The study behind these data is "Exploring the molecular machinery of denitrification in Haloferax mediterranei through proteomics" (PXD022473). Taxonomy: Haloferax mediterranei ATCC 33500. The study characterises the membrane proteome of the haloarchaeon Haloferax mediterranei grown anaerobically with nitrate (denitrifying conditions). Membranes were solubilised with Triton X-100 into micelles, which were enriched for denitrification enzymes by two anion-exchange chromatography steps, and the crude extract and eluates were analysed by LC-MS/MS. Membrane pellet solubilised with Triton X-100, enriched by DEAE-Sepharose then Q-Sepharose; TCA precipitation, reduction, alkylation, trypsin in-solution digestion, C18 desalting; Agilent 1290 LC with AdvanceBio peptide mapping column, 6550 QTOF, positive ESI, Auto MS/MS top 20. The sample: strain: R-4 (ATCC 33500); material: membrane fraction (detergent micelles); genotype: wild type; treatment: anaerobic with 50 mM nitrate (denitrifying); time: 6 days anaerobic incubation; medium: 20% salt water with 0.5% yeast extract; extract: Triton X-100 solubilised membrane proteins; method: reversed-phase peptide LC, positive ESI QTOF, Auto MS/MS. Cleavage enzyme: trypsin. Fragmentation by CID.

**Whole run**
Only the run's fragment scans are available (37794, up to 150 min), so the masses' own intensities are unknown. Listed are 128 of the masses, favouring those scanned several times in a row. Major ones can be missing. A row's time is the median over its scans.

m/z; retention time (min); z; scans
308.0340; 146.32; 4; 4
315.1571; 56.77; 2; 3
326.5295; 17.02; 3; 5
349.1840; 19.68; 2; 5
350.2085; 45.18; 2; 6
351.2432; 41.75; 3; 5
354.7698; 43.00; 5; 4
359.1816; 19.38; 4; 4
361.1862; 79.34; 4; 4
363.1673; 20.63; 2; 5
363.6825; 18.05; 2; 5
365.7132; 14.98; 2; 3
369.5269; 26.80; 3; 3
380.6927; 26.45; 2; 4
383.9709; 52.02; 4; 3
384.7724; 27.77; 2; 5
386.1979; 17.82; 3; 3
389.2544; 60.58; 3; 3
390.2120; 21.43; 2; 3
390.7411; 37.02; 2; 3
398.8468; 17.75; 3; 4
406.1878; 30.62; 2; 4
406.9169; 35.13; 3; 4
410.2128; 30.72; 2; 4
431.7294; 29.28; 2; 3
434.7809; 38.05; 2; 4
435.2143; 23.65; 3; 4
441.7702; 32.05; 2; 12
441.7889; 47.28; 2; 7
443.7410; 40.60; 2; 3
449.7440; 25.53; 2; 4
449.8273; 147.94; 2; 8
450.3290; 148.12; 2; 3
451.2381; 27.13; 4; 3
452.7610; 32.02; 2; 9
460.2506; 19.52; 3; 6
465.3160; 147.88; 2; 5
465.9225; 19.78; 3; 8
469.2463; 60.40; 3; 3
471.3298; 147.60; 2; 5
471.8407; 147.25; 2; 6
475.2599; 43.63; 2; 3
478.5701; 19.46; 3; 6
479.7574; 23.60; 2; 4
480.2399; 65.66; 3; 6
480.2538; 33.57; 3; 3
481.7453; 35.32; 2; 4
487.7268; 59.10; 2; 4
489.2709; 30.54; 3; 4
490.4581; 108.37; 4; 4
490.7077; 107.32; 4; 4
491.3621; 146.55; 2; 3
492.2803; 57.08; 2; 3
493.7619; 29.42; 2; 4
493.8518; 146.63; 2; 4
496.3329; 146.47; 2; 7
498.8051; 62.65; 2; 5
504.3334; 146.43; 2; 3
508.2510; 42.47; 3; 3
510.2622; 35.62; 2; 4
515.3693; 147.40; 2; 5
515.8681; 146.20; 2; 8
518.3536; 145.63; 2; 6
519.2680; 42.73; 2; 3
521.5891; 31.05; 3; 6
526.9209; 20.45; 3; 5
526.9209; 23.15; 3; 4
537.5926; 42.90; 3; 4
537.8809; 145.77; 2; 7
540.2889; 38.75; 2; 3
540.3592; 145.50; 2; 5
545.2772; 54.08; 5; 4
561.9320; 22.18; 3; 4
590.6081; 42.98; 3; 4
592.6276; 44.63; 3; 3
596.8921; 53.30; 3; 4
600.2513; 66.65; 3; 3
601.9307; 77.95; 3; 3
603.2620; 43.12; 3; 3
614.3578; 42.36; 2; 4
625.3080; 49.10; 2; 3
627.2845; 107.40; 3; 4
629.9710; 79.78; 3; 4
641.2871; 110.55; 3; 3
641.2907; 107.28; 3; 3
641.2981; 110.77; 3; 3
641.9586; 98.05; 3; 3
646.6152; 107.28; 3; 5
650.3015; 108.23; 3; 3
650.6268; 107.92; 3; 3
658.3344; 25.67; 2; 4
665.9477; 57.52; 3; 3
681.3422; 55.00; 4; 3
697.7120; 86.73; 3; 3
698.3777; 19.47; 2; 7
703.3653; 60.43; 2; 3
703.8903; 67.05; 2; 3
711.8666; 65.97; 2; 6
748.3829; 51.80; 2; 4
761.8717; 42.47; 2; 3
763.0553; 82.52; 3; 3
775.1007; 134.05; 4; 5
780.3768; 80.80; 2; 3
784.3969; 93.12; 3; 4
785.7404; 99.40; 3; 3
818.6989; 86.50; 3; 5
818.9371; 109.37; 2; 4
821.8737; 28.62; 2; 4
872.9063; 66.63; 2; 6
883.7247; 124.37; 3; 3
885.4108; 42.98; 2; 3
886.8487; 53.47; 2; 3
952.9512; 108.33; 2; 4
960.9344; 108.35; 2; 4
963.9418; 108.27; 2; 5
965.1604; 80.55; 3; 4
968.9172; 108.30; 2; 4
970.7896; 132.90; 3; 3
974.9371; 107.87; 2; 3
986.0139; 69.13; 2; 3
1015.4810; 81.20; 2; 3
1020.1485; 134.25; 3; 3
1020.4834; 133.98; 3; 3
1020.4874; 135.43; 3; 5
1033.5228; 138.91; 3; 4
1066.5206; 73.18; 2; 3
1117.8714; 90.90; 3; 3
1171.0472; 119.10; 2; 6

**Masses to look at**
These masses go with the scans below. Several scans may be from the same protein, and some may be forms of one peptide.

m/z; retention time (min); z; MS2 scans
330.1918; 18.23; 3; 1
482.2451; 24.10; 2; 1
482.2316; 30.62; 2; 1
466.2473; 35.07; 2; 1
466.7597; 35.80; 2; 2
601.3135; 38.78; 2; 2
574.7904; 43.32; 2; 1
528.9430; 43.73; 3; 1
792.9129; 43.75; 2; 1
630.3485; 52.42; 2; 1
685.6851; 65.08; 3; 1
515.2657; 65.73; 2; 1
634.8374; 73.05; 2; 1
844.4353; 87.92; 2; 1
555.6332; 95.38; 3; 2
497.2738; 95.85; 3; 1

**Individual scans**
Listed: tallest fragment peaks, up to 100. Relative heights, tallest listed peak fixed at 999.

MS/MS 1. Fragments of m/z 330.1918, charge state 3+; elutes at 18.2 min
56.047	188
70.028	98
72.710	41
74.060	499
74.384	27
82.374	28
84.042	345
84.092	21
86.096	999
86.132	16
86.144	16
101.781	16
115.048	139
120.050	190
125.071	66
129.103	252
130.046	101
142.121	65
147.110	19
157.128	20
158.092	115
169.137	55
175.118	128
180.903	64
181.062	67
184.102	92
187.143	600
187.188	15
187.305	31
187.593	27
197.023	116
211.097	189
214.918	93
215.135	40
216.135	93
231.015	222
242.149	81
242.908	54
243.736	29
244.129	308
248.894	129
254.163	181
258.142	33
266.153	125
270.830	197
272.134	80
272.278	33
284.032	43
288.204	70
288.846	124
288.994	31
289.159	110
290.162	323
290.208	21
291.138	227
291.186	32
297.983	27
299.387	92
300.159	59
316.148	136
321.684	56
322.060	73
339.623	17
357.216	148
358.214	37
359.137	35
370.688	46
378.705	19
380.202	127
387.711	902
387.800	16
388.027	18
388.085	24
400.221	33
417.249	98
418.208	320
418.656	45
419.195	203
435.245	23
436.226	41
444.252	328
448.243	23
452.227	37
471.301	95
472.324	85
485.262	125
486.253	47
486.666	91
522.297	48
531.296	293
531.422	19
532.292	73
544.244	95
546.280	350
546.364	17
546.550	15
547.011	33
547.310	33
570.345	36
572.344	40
Leading candidate: TLDKLENR, 45%
Peak labels: 74.060 [a1], 86.096 [L/I immonium], 158.092 [y1-NH3], 175.118 [y1], 187.143 [a2], 215.135 [b2], 266.153 [y4^2], 272.134 [y2-NH3], 289.159 [y2], 321.684 [y5-NH3^2], 357.216 [int. LDK], 378.705 [y6-H2O^2], 387.711 [y6^2], 418.208 [y3], 435.245 [y7-H2O^2], 444.252 [y7^2], 531.296 [y4]

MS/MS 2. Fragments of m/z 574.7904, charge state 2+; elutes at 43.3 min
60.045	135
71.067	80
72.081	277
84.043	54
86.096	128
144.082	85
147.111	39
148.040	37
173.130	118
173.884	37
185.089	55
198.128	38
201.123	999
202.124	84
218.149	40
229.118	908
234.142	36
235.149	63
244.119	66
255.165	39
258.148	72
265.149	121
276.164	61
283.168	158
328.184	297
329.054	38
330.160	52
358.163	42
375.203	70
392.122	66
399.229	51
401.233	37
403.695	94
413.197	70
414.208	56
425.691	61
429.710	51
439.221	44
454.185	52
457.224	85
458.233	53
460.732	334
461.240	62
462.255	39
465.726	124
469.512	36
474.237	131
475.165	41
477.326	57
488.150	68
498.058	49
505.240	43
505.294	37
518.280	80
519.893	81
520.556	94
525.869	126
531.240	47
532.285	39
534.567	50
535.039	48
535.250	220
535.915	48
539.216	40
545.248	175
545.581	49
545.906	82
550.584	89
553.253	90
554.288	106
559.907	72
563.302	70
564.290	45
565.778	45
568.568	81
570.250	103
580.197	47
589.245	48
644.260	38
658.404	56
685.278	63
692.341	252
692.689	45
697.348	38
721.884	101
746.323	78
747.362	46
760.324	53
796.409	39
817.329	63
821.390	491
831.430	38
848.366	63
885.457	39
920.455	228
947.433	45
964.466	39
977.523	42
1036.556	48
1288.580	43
Leading candidate: DLVEETDLSK, 99%
Peak labels: 60.045 [S immonium], 72.081 [V immonium], 84.043 [E-H2O immonium], 86.096 [L/I immonium], 147.111 [y1], 201.123 [a2], 229.118 [b2], 234.142 [y2], 328.184 [b3], 439.221 [b4-H2O], 457.224 [b4], 460.732 [y8^2], 462.255 [y4], 475.165 [int. EETD], 563.302 [y5], 565.778 [parent-H2O^2], 692.341 [y6], 821.390 [y7], 920.455 [y8]

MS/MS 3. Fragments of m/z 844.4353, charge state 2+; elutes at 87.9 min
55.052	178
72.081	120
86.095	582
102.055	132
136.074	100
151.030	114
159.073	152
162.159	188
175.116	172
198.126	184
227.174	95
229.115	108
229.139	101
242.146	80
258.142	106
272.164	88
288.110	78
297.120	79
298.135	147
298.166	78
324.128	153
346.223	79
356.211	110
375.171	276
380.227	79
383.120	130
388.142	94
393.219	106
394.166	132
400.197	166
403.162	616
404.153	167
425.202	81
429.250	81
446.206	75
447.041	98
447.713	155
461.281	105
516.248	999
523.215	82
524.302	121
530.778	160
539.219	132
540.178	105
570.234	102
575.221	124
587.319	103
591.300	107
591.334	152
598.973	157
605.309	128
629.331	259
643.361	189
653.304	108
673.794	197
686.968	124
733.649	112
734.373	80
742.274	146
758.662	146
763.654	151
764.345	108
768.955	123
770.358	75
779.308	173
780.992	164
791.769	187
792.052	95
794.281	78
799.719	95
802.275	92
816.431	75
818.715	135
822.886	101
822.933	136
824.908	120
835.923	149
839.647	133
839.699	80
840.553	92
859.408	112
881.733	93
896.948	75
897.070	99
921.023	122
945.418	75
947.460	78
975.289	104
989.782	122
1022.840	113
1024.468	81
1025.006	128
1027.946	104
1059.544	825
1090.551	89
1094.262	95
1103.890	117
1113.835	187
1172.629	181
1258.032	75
Leading candidate: [Carbamyl]-MDILIPIDGTDASKR, 90%
Peak labels: 86.095 [L/I immonium], 175.116 [y1], 375.171 [a3], 403.162 [b3], 425.202 [y8^2], 461.281 [y4], 516.248 [b4], 629.331 [b5], 643.361 [y12^2], 734.373 [y7], 835.923 [parent-NH3^2], 1059.544 [y10], 1172.629 [y11]

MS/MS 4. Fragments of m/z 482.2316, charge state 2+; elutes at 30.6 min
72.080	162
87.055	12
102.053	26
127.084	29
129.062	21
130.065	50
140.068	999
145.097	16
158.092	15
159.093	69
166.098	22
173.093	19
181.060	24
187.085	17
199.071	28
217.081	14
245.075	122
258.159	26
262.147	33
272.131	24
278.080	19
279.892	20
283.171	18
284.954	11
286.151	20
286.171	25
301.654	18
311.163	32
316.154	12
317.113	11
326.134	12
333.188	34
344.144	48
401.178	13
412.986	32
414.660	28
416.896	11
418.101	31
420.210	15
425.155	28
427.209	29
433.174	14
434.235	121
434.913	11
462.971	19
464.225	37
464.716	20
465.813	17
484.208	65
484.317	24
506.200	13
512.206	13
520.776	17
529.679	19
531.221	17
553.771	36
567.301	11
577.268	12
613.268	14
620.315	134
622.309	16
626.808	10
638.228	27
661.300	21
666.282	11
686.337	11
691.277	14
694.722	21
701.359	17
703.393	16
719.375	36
Leading candidate: EDVWTASR, 99%
Peak labels: 72.080 [V immonium], 102.053 [a1], 158.092 [y1-NH3], 159.093 [W immonium], 217.081 [a2], 245.075 [b2], 262.147 [y2], 301.654 [y5-H2O^2], 316.154 [a3], 326.134 [b3-H2O], 333.188 [y3], 344.144 [b3], 401.178 [int. DVW], 434.235 [y4], 512.206 [b4-H2O], 613.268 [b5-H2O], 620.315 [y5], 701.359 [y6-H2O], 719.375 [y6]

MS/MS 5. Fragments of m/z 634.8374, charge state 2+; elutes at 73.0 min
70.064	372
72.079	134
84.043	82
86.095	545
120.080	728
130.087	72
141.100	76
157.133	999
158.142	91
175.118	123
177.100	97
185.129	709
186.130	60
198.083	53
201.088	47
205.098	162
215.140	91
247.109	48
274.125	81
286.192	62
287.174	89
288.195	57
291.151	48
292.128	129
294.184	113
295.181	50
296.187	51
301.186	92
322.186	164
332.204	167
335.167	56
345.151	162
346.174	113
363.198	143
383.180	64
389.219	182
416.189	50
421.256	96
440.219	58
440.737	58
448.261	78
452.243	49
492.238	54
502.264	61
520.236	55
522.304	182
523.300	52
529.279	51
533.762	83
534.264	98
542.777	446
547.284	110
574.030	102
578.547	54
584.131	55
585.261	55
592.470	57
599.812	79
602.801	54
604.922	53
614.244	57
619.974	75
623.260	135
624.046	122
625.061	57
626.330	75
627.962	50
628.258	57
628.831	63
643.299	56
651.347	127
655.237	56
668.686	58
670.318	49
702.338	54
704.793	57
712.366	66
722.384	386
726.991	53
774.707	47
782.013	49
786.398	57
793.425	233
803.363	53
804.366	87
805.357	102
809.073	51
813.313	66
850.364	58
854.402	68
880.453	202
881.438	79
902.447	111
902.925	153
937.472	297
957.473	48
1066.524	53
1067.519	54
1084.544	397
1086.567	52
Leading candidate: AIFGSAAETVFR, 99%
Peak labels: 72.079 [V immonium], 84.043 [E-H2O immonium], 86.095 [L/I immonium], 120.080 [F immonium], 157.133 [a2], 175.118 [y1], 185.129 [b2], 186.130 [b2+i], 201.088 [int. AE], 205.098 [int. FG], 292.128 [int. FGS], 322.186 [y2], 389.219 [b4], 421.256 [y3], 522.304 [y4], 529.279 [b6-H2O], 534.264 [y10-NH3^2], 542.777 [y10^2], 547.284 [b6], 651.347 [y5], 722.384 [y6], 793.425 [y7], 880.453 [y8], 937.472 [y9], 1066.524 [y10-H2O], 1067.519 [y10-NH3], 1084.544 [y10]

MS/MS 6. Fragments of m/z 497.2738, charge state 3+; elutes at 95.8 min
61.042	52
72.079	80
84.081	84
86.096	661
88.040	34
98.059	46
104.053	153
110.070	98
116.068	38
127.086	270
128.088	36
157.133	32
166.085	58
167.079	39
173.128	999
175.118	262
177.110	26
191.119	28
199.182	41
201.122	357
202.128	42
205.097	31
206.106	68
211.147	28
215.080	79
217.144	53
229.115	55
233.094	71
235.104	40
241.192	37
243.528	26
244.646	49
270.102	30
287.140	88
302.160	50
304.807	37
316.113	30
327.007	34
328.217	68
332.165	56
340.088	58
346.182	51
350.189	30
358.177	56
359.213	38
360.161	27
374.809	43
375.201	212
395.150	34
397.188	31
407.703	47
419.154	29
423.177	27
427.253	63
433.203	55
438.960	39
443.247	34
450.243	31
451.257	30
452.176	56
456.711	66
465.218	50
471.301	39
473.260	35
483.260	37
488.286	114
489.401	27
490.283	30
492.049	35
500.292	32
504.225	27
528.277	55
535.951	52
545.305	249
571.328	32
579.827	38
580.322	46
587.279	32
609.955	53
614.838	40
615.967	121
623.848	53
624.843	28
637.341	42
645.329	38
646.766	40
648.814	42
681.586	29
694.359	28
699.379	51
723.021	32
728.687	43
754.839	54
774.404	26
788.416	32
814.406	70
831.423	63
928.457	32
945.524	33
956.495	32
Leading candidate: unassigned

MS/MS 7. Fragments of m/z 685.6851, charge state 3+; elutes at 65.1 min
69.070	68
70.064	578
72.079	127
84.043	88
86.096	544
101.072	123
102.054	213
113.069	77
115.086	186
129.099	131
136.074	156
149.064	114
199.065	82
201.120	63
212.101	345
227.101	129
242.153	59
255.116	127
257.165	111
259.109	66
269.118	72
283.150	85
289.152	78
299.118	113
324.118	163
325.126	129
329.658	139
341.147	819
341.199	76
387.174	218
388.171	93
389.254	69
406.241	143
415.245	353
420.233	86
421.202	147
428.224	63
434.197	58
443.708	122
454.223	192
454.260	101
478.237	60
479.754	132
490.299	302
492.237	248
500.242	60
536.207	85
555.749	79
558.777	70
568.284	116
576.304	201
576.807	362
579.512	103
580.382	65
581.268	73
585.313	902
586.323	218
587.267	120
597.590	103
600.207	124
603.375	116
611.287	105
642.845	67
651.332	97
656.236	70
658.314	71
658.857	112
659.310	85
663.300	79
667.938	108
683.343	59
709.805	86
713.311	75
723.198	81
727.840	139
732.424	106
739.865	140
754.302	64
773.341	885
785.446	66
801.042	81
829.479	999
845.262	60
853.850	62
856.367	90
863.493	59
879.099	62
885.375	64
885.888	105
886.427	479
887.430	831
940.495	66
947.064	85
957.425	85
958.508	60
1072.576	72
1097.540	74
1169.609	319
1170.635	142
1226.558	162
Leading candidate: DRLDSADIPNEPELTTIR, 99%
Peak labels: 70.064 [P immonium], 84.043 [E-H2O immonium], 86.096 [L/I immonium], 102.054 [E immonium], 212.101 [int. PN], 227.101 [int. EP], 329.658 [b6^2], 341.147 [int. PNE], 387.174 [b7^2], 389.254 [y3], 406.241 [y7-H2O^2], 415.245 [y7^2], 443.708 [b8^2], 490.299 [y4], 492.237 [b9^2], 500.242 [b4], 576.304 [y10-H2O^2], 576.807 [y10-NH3^2], 585.313 [y10^2], 587.267 [b5], 603.375 [y5], 658.314 [b6], 732.424 [y6], 773.341 [b7], 829.479 [y7], 886.427 [b8], 940.495 [y8-H2O], 958.508 [y8], 1072.576 [y9], 1097.540 [b10], 1169.609 [y10], 1226.558 [b11]

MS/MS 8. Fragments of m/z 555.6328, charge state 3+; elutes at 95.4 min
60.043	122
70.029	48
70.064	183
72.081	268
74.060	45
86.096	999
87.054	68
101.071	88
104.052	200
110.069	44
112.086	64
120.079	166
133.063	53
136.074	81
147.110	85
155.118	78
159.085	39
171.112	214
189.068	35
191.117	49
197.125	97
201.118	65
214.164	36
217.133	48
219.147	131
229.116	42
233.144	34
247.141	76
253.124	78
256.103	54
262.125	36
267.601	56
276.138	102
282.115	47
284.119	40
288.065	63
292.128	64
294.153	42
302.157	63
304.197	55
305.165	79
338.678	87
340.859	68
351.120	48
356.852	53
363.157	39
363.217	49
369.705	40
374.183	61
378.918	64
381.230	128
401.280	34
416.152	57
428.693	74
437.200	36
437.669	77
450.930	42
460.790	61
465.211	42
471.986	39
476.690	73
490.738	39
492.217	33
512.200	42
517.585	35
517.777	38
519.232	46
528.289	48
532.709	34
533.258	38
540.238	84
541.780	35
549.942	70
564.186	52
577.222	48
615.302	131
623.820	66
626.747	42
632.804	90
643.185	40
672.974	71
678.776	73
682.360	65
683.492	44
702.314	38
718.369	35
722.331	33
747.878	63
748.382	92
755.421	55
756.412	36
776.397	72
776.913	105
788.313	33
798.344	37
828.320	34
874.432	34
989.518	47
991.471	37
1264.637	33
Leading candidate: IGMVFQSFNLFPHK, 90%
Peak labels: 60.043 [S immonium], 70.064 [P immonium], 72.081 [V immonium], 74.060 [y1^2], 86.096 [L/I immonium], 87.054 [N immonium], 101.071 [Q immonium], 104.052 [M immonium], 110.069 [H immonium], 120.079 [F immonium], 147.110 [y1], 171.112 [b2], 189.068 [int. GM], 191.117 [y3^2], 219.147 [int. VF-CO], 247.141 [int. VF], 302.157 [b3], 369.705 [y6-NH3^2], 381.230 [y3], 528.289 [y4], 549.942 [parent-NH3^3], 623.820 [y10-H2O^2], 682.360 [y11^2], 747.878 [y12^2], 748.382 [y12^2+i], 755.421 [y6], 776.397 [y13^2], 989.518 [y8], 1264.637 [y10]

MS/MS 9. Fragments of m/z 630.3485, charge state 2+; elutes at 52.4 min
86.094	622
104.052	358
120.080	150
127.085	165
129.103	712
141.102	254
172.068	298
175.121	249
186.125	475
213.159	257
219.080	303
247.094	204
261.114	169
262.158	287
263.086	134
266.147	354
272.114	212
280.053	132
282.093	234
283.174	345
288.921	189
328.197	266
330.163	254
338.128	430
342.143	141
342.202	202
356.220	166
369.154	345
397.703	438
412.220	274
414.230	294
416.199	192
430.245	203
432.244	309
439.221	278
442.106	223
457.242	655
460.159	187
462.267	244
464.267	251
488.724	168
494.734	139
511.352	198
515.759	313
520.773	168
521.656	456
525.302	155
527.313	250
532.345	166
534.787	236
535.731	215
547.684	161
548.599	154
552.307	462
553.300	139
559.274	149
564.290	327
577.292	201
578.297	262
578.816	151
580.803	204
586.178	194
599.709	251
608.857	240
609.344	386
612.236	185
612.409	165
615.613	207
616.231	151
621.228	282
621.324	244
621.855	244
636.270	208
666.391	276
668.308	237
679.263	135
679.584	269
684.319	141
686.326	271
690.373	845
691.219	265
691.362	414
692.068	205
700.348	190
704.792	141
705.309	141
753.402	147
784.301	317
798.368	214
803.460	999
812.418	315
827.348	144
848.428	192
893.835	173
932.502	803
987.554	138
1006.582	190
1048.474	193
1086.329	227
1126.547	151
Leading candidate: VGK[Carbamyl]EILDTVSR, 90%
Peak labels: 86.094 [L/I immonium], 129.103 [a2], 175.121 [y1], 328.197 [b3], 330.163 [int. LDT], 342.202 [b6^2], 356.220 [int. EIL], 457.242 [b4], 462.267 [y4], 534.787 [b10-NH3^2], 552.307 [y9^2], 553.300 [b5-NH3], 559.274 [y5-H2O], 577.292 [y5], 666.391 [b6-NH3], 690.373 [y6], 803.460 [y7], 932.502 [y8]

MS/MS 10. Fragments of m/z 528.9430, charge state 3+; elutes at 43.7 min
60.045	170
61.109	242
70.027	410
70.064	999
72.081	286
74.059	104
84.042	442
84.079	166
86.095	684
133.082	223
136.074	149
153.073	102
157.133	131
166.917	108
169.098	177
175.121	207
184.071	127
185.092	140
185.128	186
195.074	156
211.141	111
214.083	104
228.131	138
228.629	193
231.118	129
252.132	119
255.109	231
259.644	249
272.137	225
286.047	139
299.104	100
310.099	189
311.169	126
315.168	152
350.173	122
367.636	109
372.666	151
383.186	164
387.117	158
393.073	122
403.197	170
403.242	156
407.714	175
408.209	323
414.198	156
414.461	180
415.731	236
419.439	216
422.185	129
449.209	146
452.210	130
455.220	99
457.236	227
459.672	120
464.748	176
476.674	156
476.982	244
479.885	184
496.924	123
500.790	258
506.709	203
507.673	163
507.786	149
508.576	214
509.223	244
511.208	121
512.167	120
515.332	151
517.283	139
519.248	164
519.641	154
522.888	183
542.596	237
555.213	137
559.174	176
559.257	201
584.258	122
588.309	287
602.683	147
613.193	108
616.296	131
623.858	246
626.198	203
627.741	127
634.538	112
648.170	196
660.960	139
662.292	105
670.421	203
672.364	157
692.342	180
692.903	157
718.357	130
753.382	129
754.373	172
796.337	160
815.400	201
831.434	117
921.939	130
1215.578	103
Leading candidate: LAGQSISNPEADINR, 98%
Peak labels: 60.045 [S immonium], 70.064 [P immonium], 86.095 [L/I immonium], 157.133 [a2], 175.121 [y1], 185.128 [b2], 272.137 [y2-NH3], 315.168 [int. ISN], 350.173 [y6-H2O^2], 407.714 [y7^2], 414.198 [int. ADIN], 457.236 [b5], 517.283 [y4], 588.309 [y5], 692.342 [y13-NH3^2], 753.382 [b8-H2O], 754.373 [b8-NH3], 1215.578 [y11]

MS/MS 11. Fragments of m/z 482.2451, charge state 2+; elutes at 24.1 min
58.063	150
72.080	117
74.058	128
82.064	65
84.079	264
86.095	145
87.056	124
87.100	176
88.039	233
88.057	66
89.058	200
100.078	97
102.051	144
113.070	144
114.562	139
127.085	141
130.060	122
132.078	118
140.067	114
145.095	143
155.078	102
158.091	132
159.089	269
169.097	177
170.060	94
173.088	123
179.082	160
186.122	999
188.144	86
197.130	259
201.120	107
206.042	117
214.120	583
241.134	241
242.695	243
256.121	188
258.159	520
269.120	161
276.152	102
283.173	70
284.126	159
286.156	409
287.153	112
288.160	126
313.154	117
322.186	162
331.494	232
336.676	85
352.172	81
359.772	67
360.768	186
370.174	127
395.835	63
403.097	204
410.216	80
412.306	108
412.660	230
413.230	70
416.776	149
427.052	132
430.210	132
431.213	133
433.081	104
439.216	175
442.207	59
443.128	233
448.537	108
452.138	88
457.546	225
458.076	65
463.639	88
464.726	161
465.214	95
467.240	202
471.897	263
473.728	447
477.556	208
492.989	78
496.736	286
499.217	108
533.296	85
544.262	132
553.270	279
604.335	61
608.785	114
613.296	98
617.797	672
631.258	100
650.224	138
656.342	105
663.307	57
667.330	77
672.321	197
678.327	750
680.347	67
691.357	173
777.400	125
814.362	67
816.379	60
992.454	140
Leading candidate: no confident match

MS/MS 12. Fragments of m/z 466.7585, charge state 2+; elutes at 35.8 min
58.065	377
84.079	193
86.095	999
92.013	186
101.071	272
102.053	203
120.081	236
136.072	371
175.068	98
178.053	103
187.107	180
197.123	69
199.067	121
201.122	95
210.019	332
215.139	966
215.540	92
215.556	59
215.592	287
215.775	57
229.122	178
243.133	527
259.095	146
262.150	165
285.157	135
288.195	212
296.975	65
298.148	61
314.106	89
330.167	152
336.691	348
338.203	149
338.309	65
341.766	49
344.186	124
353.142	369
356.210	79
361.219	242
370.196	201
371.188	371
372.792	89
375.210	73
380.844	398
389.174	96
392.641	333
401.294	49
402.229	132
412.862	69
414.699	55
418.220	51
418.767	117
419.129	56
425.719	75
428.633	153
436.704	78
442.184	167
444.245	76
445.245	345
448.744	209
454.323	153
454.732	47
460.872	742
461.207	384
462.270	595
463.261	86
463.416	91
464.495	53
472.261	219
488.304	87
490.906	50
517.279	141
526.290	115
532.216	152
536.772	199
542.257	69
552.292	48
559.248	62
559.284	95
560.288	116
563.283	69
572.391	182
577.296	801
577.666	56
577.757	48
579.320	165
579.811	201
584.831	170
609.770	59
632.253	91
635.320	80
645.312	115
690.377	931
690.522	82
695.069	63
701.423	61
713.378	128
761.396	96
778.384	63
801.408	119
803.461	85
Against scan 9, this peptide measures about 327.18 Da lighter. The peaks in common include that scan's y4, y5, y6 and y7.
Leading candidate: EILDTVSR, 99%
Peak labels: 86.095 [L/I immonium], 215.139 [a2], 243.133 [b2], 262.150 [y2], 330.167 [int. LDT], 336.691 [y6-H2O^2], 338.203 [b3-H2O], 361.219 [y3], 402.229 [y7^2], 445.245 [y4-NH3], 462.270 [y4], 559.284 [y5-H2O], 577.296 [y5], 690.377 [y6], 803.461 [y7]

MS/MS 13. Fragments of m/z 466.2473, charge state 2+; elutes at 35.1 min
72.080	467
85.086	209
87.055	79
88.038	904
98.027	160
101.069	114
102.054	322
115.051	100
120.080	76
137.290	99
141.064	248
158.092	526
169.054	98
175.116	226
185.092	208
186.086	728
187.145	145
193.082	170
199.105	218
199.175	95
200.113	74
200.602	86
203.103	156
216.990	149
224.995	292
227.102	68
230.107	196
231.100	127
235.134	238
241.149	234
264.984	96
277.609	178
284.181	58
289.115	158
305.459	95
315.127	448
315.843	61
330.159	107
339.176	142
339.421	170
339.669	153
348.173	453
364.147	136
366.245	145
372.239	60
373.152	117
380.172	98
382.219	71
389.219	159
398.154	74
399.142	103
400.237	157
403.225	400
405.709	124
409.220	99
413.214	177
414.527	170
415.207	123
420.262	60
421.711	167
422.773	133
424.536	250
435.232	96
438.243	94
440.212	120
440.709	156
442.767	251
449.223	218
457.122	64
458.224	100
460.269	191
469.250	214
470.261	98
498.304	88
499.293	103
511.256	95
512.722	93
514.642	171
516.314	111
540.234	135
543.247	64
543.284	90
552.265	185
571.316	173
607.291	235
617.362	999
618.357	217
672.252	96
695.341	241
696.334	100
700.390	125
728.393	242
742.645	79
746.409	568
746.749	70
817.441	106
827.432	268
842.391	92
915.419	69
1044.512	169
Leading candidate: NAETLLDR, 99%
Peak labels: 87.055 [a1], 88.038 [D immonium], 102.054 [E immonium], 158.092 [a2], 175.116 [y1], 186.086 [b2], 315.127 [b3], 403.225 [y3], 409.220 [y7^2], 498.304 [y4-H2O], 499.293 [y4-NH3], 511.256 [b5-H2O], 516.314 [y4], 617.362 [y5], 728.393 [y6-H2O], 746.409 [y6], 817.441 [y7]

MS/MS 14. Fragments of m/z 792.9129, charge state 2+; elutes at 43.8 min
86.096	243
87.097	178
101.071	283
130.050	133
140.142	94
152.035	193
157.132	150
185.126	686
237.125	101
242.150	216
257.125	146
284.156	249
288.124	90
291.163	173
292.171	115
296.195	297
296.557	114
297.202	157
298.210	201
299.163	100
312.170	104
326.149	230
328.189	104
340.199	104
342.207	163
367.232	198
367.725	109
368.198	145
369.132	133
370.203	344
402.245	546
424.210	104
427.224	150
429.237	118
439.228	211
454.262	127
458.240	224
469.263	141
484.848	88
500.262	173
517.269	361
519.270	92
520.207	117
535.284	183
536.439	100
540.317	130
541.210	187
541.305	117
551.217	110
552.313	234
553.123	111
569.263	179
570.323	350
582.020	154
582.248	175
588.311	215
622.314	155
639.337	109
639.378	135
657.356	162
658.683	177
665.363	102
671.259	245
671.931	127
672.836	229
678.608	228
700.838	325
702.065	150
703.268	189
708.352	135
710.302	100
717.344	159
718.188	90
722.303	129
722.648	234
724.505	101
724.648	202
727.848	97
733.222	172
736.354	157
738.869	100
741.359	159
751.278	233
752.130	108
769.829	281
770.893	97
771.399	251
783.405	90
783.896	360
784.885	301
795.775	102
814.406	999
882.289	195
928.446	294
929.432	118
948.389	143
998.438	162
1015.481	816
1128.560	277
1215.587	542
The same neutral mass as scan 10, in a different charge state and at about the same time. Shared peaks include that scan's b2, y5 and y11.
Leading candidate: LAGQSISNPEADINR, 90%
Peak labels: 86.096 [L/I immonium], 101.071 [Q immonium], 157.132 [a2], 185.126 [b2], 242.150 [b3], 257.125 [int. AGQ], 370.203 [b4], 402.245 [y3], 439.228 [b5-H2O], 517.269 [y4], 552.313 [b6-H2O], 570.323 [b6], 588.311 [y5], 639.337 [b7-H2O], 657.356 [b7], 700.838 [y13^2], 717.344 [y6], 727.848 [y14-NH3^2], 736.354 [y14^2], 771.399 [b8], 783.896 [parent-H2O^2], 814.406 [y7], 928.446 [y8], 998.438 [y9-NH3], 1015.481 [y9], 1128.560 [y10], 1215.587 [y11]

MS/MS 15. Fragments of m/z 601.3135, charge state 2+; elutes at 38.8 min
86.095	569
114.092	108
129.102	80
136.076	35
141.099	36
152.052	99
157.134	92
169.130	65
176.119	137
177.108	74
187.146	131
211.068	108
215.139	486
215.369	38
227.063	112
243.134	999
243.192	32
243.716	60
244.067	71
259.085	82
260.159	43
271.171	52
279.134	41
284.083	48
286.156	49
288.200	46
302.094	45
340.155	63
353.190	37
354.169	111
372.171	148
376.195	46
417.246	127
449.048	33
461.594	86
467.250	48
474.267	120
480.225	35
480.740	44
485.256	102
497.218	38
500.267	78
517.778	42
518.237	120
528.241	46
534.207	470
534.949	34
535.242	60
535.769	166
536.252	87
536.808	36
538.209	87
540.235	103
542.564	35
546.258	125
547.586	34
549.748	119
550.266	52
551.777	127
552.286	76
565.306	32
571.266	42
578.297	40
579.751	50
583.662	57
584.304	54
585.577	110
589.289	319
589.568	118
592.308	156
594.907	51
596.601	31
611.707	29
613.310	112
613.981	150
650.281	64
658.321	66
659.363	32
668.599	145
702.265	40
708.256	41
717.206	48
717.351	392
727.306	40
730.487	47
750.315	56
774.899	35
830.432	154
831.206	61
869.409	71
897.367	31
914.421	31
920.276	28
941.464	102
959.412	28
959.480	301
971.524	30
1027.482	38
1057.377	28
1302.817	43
Leading candidate: LEEIQDGEIR, 90%
Peak labels: 86.095 [L/I immonium], 215.139 [a2], 243.134 [b2], 271.171 [y2-NH3], 284.083 [int. DGE-H2O], 288.200 [y2], 302.094 [int. DGE], 354.169 [b3-H2O], 372.171 [b3], 417.246 [y3], 467.250 [b4-H2O], 474.267 [y4], 485.256 [b4], 535.769 [y9-H2O^2], 536.252 [y9-NH3^2], 589.289 [y5], 592.308 [parent-H2O^2], 613.310 [b5], 717.351 [y6], 830.432 [y7], 897.367 [b8-NH3], 914.421 [b8], 941.464 [y8-H2O], 959.480 [y8], 1027.482 [b9]

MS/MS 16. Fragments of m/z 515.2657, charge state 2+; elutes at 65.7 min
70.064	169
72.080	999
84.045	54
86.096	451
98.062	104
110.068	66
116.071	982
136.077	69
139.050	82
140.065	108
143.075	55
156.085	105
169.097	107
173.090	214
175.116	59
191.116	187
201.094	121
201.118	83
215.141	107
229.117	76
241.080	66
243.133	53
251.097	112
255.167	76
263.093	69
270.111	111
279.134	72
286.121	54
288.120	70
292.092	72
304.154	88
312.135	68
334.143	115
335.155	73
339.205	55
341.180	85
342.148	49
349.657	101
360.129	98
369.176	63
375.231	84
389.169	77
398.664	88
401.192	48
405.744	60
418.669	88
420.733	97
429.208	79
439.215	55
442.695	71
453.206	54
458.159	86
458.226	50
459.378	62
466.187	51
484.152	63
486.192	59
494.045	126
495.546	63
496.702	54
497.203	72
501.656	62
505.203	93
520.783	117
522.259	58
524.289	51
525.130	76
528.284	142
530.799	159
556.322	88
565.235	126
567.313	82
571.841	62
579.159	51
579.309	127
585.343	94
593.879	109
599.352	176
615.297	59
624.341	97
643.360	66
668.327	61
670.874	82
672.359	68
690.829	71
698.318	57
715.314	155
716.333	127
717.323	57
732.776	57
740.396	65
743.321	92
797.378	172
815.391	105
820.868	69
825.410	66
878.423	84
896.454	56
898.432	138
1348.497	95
Leading candidate: AESVPMTVVP, 98%
Peak labels: 70.064 [P immonium], 72.080 [V immonium], 84.045 [E-H2O immonium], 116.071 [y1], 173.090 [a2], 215.141 [y2], 270.111 [b3-H2O], 288.120 [b3], 369.176 [b4-H2O], 528.284 [y5-H2O], 643.360 [y6], 698.318 [b7-H2O], 716.333 [b7], 797.378 [b8-H2O], 815.391 [b8], 896.454 [b9-H2O]

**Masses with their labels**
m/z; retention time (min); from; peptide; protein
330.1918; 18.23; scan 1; TLDKLENR (only a guess); MarR family regulator (I3RBC2), if the peptide is right
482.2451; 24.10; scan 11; no label; -
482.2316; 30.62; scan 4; EDVWTASR; usp
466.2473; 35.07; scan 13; NAETLLDR; glnQ
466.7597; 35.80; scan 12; EILDTVSR; usp
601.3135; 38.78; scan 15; LEEIQDGEIR; glnQ
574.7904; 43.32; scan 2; DLVEETDLSK; MarR family regulator (I3RBC2)
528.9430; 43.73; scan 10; LAGQSISNPEADINR; glnQ
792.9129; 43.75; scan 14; LAGQSISNPEADINR; glnQ
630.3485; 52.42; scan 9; VGK[Carbamyl]EILDTVSR; usp
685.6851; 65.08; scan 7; DRLDSADIPNEPELTTIR; usp
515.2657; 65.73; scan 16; AESVPMTVVP; usp
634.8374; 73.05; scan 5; AIFGSAAETVFR; usp
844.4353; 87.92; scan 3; [Carbamyl]-MDILIPIDGTDASKR; usp
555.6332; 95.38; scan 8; IGMVFQSFNLFPHK; glnQ
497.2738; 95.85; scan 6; no label; -

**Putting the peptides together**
- Scans 3, 4, 5, 7, 9, 12 and 16: 7 peptides of Stress response protein (usp, I3R8Y2). These scans cover residues 1-15, 53-89 and 108-129 of its 129 residues.
- Scans 8, 10, 13, 14 and 15: 4 peptides of ABC-type glutamine/glutamate/polar amino acids transport system, ATP-binding protein (glnQ, I3R7B4). These scans cover residues 52-76, 81-94 and 118-125 of its 242 residues.